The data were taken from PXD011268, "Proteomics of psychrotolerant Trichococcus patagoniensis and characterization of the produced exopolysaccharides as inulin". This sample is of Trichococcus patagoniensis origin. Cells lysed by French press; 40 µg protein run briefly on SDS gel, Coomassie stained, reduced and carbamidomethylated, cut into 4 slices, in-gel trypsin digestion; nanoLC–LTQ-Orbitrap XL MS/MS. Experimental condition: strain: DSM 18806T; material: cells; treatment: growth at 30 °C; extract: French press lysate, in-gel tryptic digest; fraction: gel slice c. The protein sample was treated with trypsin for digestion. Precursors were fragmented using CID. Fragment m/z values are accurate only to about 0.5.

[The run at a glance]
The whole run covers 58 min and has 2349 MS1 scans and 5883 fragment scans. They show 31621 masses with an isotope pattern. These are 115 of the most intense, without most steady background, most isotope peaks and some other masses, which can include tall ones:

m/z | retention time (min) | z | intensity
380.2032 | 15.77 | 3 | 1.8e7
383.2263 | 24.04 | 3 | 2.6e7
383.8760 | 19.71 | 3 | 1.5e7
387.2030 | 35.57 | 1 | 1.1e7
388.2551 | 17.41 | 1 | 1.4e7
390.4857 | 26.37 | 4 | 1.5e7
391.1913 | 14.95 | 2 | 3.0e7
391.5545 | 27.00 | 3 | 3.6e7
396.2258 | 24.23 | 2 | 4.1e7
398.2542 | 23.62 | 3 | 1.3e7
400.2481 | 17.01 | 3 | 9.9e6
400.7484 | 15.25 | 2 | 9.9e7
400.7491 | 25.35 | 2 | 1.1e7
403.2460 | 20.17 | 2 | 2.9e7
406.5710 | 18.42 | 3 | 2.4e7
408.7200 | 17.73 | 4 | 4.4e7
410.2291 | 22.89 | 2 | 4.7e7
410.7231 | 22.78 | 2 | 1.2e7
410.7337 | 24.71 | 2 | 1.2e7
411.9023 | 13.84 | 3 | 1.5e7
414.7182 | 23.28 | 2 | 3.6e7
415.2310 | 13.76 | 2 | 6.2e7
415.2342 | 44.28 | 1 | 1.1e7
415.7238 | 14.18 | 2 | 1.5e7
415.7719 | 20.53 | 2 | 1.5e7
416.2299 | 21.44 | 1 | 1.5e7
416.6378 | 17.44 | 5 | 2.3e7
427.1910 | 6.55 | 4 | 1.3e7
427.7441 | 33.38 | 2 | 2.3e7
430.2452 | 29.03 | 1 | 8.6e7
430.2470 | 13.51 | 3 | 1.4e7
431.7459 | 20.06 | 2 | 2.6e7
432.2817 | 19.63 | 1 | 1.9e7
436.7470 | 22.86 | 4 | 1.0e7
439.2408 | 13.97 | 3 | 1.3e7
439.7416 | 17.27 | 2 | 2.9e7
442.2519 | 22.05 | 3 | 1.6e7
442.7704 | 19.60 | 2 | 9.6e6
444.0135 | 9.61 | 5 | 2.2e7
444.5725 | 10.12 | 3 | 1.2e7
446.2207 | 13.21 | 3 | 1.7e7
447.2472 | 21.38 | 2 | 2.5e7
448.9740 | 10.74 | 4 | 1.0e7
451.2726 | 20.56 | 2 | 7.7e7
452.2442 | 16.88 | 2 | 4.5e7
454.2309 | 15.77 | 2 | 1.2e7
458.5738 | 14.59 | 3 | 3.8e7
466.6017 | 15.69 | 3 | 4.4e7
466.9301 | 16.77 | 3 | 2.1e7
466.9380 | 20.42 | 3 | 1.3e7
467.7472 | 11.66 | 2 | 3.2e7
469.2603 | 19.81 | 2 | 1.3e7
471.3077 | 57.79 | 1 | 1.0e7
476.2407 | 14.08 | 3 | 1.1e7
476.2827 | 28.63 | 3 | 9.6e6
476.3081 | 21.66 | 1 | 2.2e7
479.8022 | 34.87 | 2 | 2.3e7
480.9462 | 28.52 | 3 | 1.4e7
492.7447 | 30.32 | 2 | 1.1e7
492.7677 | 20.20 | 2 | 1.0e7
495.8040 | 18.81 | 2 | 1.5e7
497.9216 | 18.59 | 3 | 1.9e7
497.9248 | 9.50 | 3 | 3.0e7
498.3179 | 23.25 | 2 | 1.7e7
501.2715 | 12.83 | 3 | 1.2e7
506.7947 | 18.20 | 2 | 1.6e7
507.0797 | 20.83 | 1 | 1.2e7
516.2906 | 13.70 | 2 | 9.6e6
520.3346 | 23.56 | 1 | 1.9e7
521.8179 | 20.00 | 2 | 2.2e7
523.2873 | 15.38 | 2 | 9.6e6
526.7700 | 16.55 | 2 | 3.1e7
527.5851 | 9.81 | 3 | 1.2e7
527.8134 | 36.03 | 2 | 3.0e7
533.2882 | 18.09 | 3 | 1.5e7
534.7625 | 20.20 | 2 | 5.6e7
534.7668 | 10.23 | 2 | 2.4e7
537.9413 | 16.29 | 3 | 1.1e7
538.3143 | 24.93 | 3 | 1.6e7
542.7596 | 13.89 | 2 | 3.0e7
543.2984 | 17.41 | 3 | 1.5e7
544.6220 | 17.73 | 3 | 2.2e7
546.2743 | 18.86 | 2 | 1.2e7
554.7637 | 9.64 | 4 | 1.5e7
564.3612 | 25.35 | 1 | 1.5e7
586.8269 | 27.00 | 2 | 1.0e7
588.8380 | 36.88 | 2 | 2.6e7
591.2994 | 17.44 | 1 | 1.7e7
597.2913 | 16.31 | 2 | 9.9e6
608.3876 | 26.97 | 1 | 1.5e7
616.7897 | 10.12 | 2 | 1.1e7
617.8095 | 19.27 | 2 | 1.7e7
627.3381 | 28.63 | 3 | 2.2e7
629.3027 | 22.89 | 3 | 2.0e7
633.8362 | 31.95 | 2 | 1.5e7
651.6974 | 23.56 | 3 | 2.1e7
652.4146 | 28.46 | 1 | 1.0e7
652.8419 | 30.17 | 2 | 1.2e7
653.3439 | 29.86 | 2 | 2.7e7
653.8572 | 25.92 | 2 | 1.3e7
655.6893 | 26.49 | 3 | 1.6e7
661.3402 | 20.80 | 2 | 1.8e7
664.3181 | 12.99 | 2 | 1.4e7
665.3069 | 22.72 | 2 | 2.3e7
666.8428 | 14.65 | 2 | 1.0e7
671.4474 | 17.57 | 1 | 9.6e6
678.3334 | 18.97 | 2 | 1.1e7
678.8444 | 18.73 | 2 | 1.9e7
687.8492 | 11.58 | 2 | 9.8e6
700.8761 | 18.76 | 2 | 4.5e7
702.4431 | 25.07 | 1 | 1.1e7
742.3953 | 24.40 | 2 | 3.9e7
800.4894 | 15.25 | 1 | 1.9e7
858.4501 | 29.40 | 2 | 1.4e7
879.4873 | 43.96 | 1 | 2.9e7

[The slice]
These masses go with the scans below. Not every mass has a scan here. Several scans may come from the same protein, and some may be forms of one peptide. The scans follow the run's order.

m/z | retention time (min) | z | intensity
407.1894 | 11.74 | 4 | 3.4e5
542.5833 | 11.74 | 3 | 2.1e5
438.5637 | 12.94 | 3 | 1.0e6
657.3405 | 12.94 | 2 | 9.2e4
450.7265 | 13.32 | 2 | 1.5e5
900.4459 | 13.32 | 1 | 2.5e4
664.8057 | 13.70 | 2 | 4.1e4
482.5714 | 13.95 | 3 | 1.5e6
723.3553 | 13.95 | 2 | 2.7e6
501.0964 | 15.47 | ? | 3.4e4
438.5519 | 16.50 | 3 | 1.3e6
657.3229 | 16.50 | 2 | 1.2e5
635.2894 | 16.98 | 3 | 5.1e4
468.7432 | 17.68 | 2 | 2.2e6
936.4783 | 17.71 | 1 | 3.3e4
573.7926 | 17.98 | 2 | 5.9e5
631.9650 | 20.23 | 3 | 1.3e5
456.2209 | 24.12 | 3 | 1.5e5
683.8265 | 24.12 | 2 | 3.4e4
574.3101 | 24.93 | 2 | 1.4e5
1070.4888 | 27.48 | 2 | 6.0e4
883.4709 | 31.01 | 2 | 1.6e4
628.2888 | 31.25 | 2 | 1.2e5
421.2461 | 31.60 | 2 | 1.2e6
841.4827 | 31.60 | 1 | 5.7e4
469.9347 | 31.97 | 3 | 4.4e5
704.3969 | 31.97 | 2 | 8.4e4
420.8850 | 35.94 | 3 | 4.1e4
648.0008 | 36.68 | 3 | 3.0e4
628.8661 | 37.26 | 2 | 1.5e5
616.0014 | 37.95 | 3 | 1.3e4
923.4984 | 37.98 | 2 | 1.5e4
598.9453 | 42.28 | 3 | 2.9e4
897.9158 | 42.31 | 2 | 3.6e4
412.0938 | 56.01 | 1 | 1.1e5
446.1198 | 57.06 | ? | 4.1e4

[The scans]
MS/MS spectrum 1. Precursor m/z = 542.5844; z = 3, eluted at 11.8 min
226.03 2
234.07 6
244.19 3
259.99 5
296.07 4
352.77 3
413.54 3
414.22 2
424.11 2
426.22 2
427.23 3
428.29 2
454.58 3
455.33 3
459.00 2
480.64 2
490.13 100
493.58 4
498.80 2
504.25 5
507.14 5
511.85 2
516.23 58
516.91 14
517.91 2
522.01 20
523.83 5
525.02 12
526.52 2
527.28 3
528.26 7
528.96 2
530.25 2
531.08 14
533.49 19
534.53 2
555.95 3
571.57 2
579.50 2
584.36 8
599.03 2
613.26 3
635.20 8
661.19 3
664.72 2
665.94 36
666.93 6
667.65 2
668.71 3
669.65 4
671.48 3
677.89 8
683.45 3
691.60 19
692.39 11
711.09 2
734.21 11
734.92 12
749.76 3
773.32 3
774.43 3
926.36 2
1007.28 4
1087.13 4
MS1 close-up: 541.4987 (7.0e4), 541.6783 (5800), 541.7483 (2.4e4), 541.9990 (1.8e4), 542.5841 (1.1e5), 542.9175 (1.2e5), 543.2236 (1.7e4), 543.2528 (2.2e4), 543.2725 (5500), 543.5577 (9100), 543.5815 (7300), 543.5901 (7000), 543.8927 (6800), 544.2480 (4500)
Rank 1: GTHYC[Carbamidomethyl]PHC[Carbamidomethyl]QQLPK (prob. 0.99)
Annotation: 244.19: y2 +PK; 613.26: y5 +QQL; 773.32: y6 +C[Carbamidomethyl]; 504.25: y8++ +PH; 584.36: y9++ +C[Carbamidomethyl]; 665.94: y10++ +Y; 734.21: y11++ +H; 490.13: y11+++; 296.07: b3 +GTH; 427.23: b7++; 507.14: b8++ +C[Carbamidomethyl]; 635.20: b10++ +QQ; 691.60: b11++ +L

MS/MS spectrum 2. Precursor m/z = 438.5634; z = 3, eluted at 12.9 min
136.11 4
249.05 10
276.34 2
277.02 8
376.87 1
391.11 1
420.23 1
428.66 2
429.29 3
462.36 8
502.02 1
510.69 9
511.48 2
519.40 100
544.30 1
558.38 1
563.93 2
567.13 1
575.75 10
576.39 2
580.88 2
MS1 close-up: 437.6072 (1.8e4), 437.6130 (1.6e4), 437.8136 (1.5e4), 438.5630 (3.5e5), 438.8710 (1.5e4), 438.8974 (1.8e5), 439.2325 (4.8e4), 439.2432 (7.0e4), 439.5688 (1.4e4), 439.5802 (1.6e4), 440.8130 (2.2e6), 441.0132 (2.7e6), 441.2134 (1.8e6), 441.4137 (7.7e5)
Rank 1: YLNGNAHQLQR (prob. 0.99)
Annotation: 462.36: y8++; 519.40: y9++ +N; 575.75: y10++ +L; 277.02: b2 +YL; 249.05: a2; 510.69: y9-NH3++ or y9-H2O++

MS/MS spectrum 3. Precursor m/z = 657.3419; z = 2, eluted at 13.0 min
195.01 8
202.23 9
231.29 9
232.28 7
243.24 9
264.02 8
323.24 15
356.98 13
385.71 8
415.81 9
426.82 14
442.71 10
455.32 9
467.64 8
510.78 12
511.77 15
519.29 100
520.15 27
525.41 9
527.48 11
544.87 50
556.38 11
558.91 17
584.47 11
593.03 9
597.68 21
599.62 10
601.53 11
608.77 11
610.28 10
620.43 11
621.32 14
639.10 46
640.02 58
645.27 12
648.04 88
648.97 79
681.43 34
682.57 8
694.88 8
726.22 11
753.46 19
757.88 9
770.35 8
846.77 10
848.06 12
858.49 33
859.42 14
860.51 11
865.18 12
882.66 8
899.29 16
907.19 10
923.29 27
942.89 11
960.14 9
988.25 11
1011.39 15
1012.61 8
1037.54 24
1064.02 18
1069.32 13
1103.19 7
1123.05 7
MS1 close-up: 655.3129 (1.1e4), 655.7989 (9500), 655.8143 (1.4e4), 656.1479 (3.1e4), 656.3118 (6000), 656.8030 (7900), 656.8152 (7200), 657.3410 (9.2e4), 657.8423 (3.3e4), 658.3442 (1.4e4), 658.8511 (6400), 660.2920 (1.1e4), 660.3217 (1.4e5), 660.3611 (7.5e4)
Rank 1: YLNGNAHQLQR (prob. 0.98)
Annotation: 681.43: y5; 923.29: y8 +GNA; 1037.54: y9 +N; 519.29: y9++; 770.35: b7; 1011.39: b9 +QL; 648.04: p-H2O++; 682.57: y5 13C

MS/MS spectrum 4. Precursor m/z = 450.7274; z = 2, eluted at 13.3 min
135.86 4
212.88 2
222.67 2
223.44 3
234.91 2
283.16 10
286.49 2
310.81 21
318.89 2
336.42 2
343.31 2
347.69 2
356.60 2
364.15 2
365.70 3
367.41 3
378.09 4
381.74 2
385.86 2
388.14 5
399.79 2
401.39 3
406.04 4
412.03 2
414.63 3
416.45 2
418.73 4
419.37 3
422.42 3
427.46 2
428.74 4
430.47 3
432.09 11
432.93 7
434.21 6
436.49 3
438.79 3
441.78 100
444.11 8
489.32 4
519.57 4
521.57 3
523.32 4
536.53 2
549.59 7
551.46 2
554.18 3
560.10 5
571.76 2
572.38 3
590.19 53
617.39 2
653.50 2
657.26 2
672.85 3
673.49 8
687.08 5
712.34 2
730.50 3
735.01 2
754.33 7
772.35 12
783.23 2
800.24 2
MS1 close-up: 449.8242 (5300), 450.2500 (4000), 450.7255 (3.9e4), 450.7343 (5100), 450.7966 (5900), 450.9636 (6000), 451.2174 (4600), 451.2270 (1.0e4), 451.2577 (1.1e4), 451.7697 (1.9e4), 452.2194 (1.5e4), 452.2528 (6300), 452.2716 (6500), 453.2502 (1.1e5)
Rank 1: FYTTGSPK (prob. 0.95)
Annotation: 388.14: y4; 489.32: y5 +T; 590.19: y6 +T; 310.81: b2 +FY; 754.33: b7; 283.16: a2; 441.78: p-H2O++

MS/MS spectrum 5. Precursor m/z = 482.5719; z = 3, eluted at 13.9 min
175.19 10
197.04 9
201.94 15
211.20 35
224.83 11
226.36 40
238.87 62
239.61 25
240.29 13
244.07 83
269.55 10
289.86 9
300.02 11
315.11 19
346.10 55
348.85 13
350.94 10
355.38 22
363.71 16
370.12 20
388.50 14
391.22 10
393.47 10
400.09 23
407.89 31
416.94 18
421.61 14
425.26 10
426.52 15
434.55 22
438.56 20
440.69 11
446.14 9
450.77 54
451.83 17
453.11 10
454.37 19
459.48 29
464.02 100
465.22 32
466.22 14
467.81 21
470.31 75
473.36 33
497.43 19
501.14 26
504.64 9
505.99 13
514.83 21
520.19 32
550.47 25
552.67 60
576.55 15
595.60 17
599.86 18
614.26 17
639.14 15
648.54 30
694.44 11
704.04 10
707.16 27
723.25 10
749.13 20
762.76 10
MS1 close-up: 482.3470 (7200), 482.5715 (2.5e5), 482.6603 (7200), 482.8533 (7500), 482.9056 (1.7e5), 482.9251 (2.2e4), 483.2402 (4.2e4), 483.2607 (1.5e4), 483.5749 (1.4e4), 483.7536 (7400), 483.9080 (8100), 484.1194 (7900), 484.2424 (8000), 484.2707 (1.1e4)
Rank 1: QITTAVGDGGEAGNR (prob. 0.95)
Annotation: 175.19: y1 +R; 346.10: y3 +GN; 388.50: y8++; 552.67: y12++; 614.26: b6; 450.77: b10++; 315.11: a3

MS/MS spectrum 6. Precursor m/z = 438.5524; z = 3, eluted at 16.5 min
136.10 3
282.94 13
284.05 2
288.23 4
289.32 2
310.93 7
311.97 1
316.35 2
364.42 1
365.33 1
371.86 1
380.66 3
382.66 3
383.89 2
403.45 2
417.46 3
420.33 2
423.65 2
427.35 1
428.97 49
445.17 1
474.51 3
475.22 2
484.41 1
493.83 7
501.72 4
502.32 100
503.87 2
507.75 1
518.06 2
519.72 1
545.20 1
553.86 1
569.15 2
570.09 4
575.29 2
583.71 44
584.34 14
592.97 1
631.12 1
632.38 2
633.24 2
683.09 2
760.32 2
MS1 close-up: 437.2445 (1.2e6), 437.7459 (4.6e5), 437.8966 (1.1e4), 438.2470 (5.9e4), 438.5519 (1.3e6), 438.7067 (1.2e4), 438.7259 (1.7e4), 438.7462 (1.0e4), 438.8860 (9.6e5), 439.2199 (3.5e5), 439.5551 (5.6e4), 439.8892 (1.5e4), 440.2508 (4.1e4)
Rank 1: FYNEELDKQK (prob. 0.99)
Annotation: 518.06: y4; 380.66: y6++ +EL; 502.32: y8++ +NE; 583.71: y9++ +Y; 310.93: b2 +FY; 683.09: b5 +NEE; 584.34: b9++; 282.94: a2; 136.10: immonium Y

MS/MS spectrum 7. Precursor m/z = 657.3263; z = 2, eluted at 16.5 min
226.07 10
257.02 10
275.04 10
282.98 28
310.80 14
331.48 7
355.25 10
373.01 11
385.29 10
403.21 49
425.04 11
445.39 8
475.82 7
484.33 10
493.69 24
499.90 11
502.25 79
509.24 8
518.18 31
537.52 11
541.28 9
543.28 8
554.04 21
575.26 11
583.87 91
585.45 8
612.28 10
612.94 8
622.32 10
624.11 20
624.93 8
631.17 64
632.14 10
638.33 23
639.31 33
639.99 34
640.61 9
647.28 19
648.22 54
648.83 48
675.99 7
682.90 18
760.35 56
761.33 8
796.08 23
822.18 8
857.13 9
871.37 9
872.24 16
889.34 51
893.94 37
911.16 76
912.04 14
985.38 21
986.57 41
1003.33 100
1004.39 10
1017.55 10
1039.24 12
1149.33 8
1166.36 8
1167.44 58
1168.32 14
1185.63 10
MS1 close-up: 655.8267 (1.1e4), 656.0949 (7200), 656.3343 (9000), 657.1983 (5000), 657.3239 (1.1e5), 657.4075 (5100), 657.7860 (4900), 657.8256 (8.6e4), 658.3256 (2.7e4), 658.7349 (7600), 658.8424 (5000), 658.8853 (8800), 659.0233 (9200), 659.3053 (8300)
The same neutral mass as scan 6, in a different charge state and at about the same time. Recurring here: scan 6's b2, y4, y8++ and y9++.
Rank 1: FYNEELDKQK (prob. 0.99)
Annotation: 275.04: y2 +QK; 403.21: y3 +K; 518.18: y4 +D; 631.17: y5 +L; 760.35: y6 +E; 889.34: y7 +E; 445.39: y7++; 1003.33: y8 +N; 502.25: y8++; 1166.36: y9 +Y; 583.87: y9++; 310.80: b2 +FY; 425.04: b3 +N; 554.04: b4 +E; 796.08: b6 +EL; 911.16: b7 +D; 1039.24: b8 +K; 1167.44: b9 +Q; 257.02: y2-H2O; 871.37: y7-H2O; 872.24: y7-NH3; 985.38: y8-H2O; 282.98: a2; 648.22: p-H2O++; 632.14: y5 13C; 761.33: y6 13C; 912.04: b7 13C; 1004.39: y8 13C; 1168.32: b9 13C

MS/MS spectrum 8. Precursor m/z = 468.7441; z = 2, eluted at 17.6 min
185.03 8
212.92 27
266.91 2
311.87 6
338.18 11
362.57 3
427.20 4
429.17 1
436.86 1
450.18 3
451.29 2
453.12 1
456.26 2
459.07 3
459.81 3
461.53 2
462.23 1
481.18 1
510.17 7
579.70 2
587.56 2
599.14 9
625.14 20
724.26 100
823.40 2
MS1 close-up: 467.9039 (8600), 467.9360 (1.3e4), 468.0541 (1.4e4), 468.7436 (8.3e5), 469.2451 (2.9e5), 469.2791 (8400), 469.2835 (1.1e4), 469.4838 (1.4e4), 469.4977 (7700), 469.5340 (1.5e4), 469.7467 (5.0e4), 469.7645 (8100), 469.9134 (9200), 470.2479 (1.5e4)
Rank 1: IVVDGDYR (prob. 0.99)
Annotation: 338.18: y2 +YR; 453.12: y3 +D; 510.17: y4 +G; 625.14: y5 +D; 724.26: y6 +V; 362.57: y6++; 823.40: y7 +V; 212.92: b2 +IV; 427.20: b4 +VD; 599.14: b6 +GD; 185.03: a2; 459.81: p-H2O++

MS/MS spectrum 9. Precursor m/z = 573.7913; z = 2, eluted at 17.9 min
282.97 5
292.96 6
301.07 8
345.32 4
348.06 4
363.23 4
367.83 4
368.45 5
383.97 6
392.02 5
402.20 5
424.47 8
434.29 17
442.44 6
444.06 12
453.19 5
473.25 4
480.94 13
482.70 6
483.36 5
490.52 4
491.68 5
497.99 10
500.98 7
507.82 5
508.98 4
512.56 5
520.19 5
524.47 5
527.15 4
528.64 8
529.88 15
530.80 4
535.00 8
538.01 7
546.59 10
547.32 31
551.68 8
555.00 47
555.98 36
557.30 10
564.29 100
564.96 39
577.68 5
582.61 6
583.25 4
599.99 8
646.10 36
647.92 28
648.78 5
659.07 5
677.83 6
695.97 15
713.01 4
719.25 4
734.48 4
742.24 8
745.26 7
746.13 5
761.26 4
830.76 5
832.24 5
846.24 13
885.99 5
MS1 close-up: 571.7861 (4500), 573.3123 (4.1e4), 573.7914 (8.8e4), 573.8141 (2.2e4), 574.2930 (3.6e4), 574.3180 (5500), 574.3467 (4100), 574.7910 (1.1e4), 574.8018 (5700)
Rank 1: NGETVVLSDGR (prob. 0.98)
Annotation: 434.29: y4; 547.32: y5 +L; 646.10: y6 +V; 745.26: y7 +V; 846.24: y8 +T; 500.98: b5; 599.99: b6 +V; 282.97: b3-H2O; 383.97: b4-H2O; 564.29: p-H2O++

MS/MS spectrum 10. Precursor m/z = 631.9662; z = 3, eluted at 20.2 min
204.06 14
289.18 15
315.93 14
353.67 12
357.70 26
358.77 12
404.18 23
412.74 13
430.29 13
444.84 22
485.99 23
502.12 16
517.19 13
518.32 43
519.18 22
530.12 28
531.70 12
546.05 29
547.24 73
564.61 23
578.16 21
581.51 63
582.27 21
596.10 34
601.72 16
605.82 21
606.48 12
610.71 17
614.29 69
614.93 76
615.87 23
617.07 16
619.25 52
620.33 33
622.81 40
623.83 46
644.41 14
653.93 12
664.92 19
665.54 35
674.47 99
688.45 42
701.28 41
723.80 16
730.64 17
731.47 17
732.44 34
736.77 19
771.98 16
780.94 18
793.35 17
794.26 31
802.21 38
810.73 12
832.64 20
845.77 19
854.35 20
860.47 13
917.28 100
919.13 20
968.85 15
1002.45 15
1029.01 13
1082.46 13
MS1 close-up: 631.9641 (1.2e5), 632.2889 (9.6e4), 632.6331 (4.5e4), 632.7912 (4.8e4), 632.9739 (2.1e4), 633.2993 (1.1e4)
Rank 1: ADFNVPM[Oxidation]KDGAITNDNR (prob. 0.99)
Annotation: 289.18: y2 +NR; 404.18: y3 +D; 518.32: y4 +N; 619.25: y5 +T; 732.44: y6 +I; 674.47: y12++; 723.80: y13++ +V; 780.94: y14++ +N; 854.35: y15++ +F; 547.24: b5; 644.41: b6 +P; 581.51: b11++; 771.98: y14-H2O++; 860.47: y8 or b16++

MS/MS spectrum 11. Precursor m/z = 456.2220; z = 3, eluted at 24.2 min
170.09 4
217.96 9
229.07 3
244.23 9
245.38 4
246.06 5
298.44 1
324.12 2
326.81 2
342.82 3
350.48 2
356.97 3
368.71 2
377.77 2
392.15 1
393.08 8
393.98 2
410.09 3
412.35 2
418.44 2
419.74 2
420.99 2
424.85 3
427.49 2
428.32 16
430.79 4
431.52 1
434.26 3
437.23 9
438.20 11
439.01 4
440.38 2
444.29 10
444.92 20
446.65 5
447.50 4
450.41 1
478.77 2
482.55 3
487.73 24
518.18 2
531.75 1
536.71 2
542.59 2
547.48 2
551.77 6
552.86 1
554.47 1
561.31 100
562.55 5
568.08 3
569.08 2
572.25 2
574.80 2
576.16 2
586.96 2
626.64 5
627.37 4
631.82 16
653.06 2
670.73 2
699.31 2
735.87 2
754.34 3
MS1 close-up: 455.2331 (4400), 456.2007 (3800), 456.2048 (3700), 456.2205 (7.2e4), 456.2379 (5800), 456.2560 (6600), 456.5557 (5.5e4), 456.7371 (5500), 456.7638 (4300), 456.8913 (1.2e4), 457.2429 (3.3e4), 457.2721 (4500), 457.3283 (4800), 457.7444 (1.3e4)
Rank 1: NMFGYTGTYKGK (prob. 0.99)
Annotation: 487.73: y9++; 561.31: y10++ +F; 246.06: b2 +NM; 393.08: b3 +F; 518.18: b9++; 229.07: b2-NH3; 217.96: a2; 393.98: b3 13C

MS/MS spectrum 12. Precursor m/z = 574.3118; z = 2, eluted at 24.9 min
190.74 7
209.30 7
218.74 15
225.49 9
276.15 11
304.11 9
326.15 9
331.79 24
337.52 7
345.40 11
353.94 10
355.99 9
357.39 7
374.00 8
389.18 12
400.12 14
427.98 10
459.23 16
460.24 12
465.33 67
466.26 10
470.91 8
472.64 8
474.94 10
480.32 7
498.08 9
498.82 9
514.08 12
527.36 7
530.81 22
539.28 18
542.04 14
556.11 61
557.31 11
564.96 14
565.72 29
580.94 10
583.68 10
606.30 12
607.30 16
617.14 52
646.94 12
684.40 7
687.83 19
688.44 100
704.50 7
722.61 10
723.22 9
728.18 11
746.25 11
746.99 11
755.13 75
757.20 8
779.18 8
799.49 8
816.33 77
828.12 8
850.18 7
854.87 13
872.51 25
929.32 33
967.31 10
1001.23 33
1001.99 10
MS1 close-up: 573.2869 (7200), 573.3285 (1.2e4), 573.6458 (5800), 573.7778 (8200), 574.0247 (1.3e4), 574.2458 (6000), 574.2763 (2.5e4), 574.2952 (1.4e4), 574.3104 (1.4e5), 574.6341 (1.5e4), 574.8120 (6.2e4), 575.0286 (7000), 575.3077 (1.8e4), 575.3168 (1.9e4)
Rank 1: AFLQANNLEK (prob. 0.99)
Annotation: 276.15: y2 +EK; 389.18: y3 +L; 617.14: y5 +NN; 688.44: y6 +A; 816.33: y7 +Q; 929.32: y8 +L; 465.33: y8++; 1001.23: b9; 514.08: b5-NH3; 304.11: a3

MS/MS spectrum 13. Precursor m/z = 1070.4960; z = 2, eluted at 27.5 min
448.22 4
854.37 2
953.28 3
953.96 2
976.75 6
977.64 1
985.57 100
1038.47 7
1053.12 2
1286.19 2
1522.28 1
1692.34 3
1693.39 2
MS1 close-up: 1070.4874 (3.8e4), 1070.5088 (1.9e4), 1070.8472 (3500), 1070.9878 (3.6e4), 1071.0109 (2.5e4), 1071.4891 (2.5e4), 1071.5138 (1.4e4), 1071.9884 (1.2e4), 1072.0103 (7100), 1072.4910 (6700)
Rank 1: GIPGGEM[Oxidation]NNTAEVENYPGFK (prob. 0.60)
Annotation: 448.22: y4; 854.37: y7 +ENY; 953.28: y8 +V; 985.57: y18++; 1286.19: b13; 1692.34: b16 +ENY; 1693.39: b16 13C

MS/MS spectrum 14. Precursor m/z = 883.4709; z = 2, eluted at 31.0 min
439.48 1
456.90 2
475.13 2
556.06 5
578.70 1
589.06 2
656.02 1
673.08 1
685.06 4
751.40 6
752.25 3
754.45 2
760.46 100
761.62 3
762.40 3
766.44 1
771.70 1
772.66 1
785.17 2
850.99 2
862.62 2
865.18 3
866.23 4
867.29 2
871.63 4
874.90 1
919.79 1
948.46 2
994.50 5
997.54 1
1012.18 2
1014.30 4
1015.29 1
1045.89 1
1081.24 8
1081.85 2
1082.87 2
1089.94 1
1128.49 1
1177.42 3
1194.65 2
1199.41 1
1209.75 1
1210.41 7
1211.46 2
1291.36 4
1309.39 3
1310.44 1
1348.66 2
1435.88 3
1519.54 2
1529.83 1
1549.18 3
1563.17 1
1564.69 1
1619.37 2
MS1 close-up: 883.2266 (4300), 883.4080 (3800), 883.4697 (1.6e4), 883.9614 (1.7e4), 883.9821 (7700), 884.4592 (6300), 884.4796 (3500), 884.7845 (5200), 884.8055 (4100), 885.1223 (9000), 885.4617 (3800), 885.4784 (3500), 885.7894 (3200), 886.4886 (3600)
Rank 1: FVPLVESNQYNGSIAK (prob. 0.90)
Annotation: 475.13: y5; 994.50: y9; 1081.24: y10 +S; 1210.41: y11 +E; 1309.39: y12 +V; 1519.54: y14 +PL; 760.46: y14++; 556.06: b5; 685.06: b6 +E; 1014.30: b9 +SNQ; 1177.42: b10 +Y; 1348.66: b12 +NG; 751.40: y14-H2O++; 1015.29: b9 13C; 1211.46: y11 13C; 1310.44: y12 13C

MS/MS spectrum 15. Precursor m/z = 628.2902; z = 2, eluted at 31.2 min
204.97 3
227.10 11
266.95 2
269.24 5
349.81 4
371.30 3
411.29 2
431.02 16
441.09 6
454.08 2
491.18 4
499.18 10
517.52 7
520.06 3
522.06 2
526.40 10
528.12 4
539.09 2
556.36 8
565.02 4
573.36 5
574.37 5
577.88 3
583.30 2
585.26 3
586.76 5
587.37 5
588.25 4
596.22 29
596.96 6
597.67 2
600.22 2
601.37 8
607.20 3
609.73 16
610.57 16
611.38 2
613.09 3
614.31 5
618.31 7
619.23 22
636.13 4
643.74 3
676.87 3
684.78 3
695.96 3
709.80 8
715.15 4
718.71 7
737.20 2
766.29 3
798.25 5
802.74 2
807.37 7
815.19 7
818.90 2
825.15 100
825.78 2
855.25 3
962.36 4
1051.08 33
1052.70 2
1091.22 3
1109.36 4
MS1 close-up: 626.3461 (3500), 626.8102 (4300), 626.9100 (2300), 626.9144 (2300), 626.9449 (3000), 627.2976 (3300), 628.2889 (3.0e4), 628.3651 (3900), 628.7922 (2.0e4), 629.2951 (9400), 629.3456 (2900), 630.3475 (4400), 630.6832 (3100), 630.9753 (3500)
Rank 1: M[Oxidation]GPEPTADFFK (prob. 0.99)
Annotation: 441.09: y3 +FFK; 556.36: y4 +D; 825.15: y7 +PTA; 1051.08: y9 +PE; 526.40: y9++; 204.97: b2 +M[Oxidation]G; 431.02: b4 +PE; 528.12: b5 +P; 815.19: b8 +TAD; 962.36: b9 +F; 1109.36: b10 +F; 539.09: y4-NH3; 807.37: y7-H2O; 619.23: p-H2O++

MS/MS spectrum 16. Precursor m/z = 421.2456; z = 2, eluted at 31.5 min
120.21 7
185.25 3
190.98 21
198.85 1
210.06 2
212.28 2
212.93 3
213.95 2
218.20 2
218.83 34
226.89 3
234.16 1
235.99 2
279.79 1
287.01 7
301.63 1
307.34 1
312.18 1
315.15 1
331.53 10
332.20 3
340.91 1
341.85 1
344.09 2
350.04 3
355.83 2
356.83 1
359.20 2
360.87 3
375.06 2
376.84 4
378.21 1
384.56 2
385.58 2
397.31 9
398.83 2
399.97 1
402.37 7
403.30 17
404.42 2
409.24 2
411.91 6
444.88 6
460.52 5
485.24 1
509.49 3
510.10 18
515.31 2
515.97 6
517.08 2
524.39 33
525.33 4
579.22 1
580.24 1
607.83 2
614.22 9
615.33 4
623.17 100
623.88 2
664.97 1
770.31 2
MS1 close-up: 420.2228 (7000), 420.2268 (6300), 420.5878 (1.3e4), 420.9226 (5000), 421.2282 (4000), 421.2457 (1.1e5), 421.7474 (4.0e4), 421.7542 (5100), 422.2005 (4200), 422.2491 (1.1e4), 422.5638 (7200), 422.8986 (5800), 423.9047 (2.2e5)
Rank 1: AFLLYSK (prob. 0.98)
Annotation: 397.31: y3 +YSK; 510.10: y4 +L; 623.17: y5 +L; 770.31: y6 +F; 218.83: b2 +AF; 332.20: b3 +L; 190.98: a2

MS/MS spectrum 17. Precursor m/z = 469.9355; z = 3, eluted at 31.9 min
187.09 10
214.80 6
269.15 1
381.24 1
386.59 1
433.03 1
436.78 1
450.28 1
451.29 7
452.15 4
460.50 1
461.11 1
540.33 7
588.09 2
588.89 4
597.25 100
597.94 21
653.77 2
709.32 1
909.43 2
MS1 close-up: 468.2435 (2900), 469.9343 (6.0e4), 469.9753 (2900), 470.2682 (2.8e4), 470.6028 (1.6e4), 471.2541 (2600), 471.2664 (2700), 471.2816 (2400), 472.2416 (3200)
Rank 1: TINGLDFIGKTTK (prob. 0.90)
Annotation: 909.43: y8; 540.33: y10++ +GL; 597.25: y11++ +N; 187.09: a2

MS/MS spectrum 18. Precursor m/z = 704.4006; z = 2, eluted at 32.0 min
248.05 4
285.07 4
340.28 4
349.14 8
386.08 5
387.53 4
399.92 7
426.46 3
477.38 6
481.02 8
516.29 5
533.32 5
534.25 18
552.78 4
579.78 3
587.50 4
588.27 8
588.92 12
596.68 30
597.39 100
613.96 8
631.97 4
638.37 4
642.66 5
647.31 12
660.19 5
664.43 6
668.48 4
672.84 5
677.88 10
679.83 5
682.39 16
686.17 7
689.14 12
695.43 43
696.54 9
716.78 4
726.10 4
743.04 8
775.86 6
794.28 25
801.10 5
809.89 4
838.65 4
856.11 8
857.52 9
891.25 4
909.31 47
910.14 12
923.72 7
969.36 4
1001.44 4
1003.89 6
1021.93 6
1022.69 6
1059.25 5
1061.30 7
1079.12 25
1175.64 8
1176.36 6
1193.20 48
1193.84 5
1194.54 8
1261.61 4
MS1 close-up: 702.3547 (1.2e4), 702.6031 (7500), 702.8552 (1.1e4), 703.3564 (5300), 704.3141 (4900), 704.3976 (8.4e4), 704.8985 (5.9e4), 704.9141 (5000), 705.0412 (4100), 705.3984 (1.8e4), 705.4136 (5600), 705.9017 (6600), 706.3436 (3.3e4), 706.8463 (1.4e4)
Rank 1: TINGLDFIGKTTK (prob. 0.99)
Annotation: 248.05: y2 +TK; 349.14: y3 +T; 534.25: y5 +GK; 647.31: y6 +I; 794.28: y7 +F; 909.31: y8 +D; 1193.20: y11 +NGL; 597.39: y11++; 386.08: b4; 613.96: b6 +LD; 1059.25: b10; 1261.61: b12 +TT; 891.25: y8-H2O; 1176.36: y11-NH3; 588.27: y11-H2O++; 481.02: b5-H2O; 743.04: b7-H2O; 856.11: b8-H2O; 695.43: p-H2O++; 910.14: y8 13C

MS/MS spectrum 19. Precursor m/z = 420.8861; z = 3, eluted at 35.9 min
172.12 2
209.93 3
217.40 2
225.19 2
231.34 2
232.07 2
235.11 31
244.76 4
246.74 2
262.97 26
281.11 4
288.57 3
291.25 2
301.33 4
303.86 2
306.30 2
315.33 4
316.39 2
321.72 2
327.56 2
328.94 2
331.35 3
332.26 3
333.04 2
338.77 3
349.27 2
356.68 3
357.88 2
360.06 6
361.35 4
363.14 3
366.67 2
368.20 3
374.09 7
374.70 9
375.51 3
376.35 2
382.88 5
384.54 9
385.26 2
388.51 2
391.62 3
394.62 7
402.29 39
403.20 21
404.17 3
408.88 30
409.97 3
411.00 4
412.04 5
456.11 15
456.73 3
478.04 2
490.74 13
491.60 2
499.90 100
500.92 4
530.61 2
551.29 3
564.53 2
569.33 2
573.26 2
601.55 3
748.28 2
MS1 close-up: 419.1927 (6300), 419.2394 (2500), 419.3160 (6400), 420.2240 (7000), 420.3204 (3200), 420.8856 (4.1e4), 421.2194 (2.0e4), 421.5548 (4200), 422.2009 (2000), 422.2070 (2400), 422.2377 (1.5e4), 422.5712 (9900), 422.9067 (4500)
Rank 1: DFSYFGALGKR (prob. 0.99)
Annotation: 374.70: y7++; 499.90: y9++ +SY; 262.97: b2 +DF; 490.74: y9-H2O++; 235.11: a2; 456.11: y8++ or y4-NH3

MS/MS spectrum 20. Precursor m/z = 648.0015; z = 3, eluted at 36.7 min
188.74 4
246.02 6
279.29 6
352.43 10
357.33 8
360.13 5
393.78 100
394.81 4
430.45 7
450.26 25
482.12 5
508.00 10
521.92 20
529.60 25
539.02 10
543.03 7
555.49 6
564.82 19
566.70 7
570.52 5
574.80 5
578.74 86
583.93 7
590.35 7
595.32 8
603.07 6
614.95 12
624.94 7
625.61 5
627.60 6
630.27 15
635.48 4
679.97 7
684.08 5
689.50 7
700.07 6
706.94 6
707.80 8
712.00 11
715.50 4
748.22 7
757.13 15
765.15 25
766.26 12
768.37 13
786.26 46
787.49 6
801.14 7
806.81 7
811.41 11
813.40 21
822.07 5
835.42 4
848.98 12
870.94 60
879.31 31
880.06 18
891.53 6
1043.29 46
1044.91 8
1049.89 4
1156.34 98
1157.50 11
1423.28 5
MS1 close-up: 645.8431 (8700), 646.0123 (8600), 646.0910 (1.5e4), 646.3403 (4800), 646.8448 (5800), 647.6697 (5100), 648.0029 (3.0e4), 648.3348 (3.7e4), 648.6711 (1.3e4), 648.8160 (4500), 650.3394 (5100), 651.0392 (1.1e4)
Rank 1: LADIGSDHAYLPC[Carbamidomethyl]VLAAR (prob. 0.99)
Annotation: 246.02: y2 +AR; 786.26: y7; 393.78: y7++; 450.26: y8++ +L; 765.15: y14++; 822.07: y15++ +I; 879.31: y16++ +D; 1043.29: b10; 521.92: b10++; 1156.34: b11 +L; 578.74: b11++; 707.80: b13++ +PC[Carbamidomethyl]; 757.13: b14++ +V; 813.40: b15++ +L; 848.98: b16++ +A; 768.37: y7-H2O; 539.02: b6-H2O; 1157.50: b11 13C

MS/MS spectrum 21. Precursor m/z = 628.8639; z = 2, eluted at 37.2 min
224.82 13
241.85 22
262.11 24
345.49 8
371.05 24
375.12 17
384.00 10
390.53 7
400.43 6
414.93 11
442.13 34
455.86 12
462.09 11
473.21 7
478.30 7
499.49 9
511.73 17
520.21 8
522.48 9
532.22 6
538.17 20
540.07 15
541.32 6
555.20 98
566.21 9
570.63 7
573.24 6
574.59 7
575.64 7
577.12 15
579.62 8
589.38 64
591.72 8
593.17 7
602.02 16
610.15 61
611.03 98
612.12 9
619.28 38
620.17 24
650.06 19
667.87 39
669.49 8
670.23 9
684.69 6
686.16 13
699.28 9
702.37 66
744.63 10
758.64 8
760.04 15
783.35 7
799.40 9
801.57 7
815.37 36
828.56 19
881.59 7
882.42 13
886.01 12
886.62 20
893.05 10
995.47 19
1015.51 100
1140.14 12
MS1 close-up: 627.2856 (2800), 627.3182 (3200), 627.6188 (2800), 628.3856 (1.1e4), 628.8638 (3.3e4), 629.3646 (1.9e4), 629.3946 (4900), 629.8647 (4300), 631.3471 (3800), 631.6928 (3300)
Rank 1: LQEAIIDVISR (prob. 0.99)
Annotation: 262.11: y2 +SR; 375.12: y3 +I; 589.38: y5 +DV; 702.37: y6 +I; 815.37: y7 +I; 1015.51: y9 +EA; 371.05: b3 +LQE; 442.13: b4 +A; 555.20: b5 +I; 783.35: b7 +ID; 882.42: b8 +V; 995.47: b9 +I; 538.17: b5-NH3

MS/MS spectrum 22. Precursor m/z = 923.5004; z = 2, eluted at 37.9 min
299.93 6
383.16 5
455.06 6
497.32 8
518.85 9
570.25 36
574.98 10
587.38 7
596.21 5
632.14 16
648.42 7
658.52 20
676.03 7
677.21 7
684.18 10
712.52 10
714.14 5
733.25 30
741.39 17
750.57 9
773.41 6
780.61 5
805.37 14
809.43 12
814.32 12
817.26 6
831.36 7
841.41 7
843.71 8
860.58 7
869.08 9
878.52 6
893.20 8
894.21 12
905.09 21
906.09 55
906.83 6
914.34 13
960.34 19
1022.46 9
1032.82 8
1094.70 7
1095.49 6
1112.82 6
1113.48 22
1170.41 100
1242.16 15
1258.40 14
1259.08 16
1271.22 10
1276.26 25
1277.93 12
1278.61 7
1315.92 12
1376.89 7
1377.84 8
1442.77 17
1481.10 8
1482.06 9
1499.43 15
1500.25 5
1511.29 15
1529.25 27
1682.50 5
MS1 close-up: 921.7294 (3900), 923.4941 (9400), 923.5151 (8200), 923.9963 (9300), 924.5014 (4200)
Rank 1: AFQGGNTPLNIYGPVGIK (prob. 0.99)
Annotation: 570.25: y6; 733.25: y7 +Y; 960.34: y9 +NI; 1170.41: y11 +PL; 1442.77: y14 +GNT; 1499.43: y15 +G; 750.57: y15++; 814.32: y16++ +Q; 574.98: b6; 676.03: b7 +T; 773.41: b8 +P; 1113.48: b11 +LNI; 1276.26: b12 +Y; 299.93: y3-NH3; 684.18: y13-H2O++; 741.39: y15-H2O++; 805.37: y16-H2O++; 1258.40: b12-H2O; 1682.50: b17-NH3; 914.34: p-H2O++; 1500.25: y15 13C

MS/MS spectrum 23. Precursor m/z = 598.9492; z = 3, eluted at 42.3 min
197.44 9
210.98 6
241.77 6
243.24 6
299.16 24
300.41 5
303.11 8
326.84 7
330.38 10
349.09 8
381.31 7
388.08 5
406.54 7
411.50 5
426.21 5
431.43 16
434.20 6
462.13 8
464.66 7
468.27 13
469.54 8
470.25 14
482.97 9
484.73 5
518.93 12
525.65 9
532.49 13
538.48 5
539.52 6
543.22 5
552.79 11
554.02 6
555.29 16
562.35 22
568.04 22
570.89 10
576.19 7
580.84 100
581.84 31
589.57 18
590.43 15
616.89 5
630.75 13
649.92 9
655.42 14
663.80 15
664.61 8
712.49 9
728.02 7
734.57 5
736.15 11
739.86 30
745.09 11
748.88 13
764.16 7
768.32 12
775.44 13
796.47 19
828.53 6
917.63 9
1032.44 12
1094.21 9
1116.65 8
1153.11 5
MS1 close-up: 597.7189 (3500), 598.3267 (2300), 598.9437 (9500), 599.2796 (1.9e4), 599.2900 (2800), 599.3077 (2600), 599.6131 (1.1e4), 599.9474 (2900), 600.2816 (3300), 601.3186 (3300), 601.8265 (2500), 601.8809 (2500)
Rank 1: NAIWLFDC[Carbamidomethyl]GEGTQQR (prob. 0.99)
Annotation: 303.11: y2 +QR; 431.43: y3 +Q; 532.49: y4 +T; 589.57: y5 +G; 775.44: y7 +GE; 525.65: y9++ +DC[Carbamidomethyl]; 748.88: y12++ +WLF; 299.16: b3 +NAI; 539.52: b9++; 468.27: y8++ or b4-NH3

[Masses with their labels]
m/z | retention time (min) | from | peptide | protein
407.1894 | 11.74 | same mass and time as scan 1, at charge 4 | GTHYC[Carbamidomethyl]PHC[Carbamidomethyl]QQLPK | mutM
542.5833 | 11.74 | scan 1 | GTHYC[Carbamidomethyl]PHC[Carbamidomethyl]QQLPK | mutM
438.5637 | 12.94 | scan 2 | YLNGNAHQLQR | rnz
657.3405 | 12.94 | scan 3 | YLNGNAHQLQR | rnz
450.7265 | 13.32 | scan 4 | FYTTGSPK | murI
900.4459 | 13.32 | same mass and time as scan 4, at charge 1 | FYTTGSPK | murI
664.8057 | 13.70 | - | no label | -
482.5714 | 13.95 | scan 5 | QITTAVGDGGEAGNR | Thioredoxin reductase (A0A2T5IMF8)
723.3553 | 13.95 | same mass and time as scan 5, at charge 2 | QITTAVGDGGEAGNR | Thioredoxin reductase (A0A2T5IMF8)
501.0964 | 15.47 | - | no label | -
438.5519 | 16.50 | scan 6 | FYNEELDKQK | deoD
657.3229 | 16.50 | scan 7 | FYNEELDKQK | deoD
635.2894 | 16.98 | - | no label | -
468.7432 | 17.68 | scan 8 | IVVDGDYR | Thioredoxin reductase (A0A2T5IMF8)
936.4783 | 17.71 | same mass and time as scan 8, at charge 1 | IVVDGDYR | Thioredoxin reductase (A0A2T5IMF8)
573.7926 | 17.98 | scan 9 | NGETVVLSDGR | rnz
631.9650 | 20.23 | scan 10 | ADFNVPM[Oxidation]KDGAITNDNR | pgk
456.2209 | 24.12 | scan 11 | NMFGYTGTYKGK | deoD
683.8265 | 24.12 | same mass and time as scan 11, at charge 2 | NMFGYTGTYKGK | deoD
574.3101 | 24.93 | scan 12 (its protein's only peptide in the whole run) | AFLQANNLEK | L-ascorbate metabolism protein UlaG (Beta-lactamase superfamily) (A0A2T5IGP9) (rests on one peptide)
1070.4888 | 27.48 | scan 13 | GIPGGEM[Oxidation]NNTAEVENYPGFK (uncertain) | Thioredoxin reductase (A0A2T5IMF8), if the peptide is right
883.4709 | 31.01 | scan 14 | FVPLVESNQYNGSIAK | murI
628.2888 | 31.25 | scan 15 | M[Oxidation]GPEPTADFFK | mutM
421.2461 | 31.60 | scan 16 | AFLLYSK | Pseudouridine synthase (A0A2T5I9Y5)
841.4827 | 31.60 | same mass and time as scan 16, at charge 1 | AFLLYSK | Pseudouridine synthase (A0A2T5I9Y5)
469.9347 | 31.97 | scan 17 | TINGLDFIGKTTK | rnz
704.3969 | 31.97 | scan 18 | TINGLDFIGKTTK | rnz
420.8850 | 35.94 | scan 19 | DFSYFGALGKR | rex
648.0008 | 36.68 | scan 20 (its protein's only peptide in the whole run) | LADIGSDHAYLPC[Carbamidomethyl]VLAAR | tRNA (Adenine22-N1)-methyltransferase (A0A2T5ILM6) (rests on one peptide)
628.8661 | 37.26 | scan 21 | LQEAIIDVISR | mutM
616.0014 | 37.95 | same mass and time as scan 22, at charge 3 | AFQGGNTPLNIYGPVGIK | rnz
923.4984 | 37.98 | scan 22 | AFQGGNTPLNIYGPVGIK | rnz
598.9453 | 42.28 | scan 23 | NAIWLFDC[Carbamidomethyl]GEGTQQR | rnz
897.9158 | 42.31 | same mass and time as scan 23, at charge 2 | NAIWLFDC[Carbamidomethyl]GEGTQQR | rnz
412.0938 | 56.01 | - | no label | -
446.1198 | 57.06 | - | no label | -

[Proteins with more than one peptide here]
- Scans 1, 15 and 21: 3 peptides of Formamidopyrimidine-DNA glycosylase (mutM, A0A2T5IQX8). These scans cover residues 134-144, 203-213 and 265-277 of its 294 residues.
- Scans 2, 3, 9, 17, 18, 22 and 23: 5 peptides of Ribonuclease Z (rnz, A0A2T5IKC1). These scans cover residues 31-45, 80-97, 180-203 and 275-285 of its 309 residues.
- Scans 4 and 14: 2 peptides of Glutamate racemase (murI, A0A2T5IKJ9). These scans cover residues 147-162 and 238-245 of its 274 residues.
- Scans 5 and 8: 2 peptides of Thioredoxin reductase (C8U37_106132, A0A2T5IMF8). These scans cover residues 88-95 and 286-300 of its 323 residues. Scan 13 may belong here too.
- Scans 6, 7 and 11: 2 peptides of Purine nucleoside phosphorylase DeoD-type (deoD, A0A2T5IKW3). These scans cover residues 44-55 and 160-169 of its 233 residues.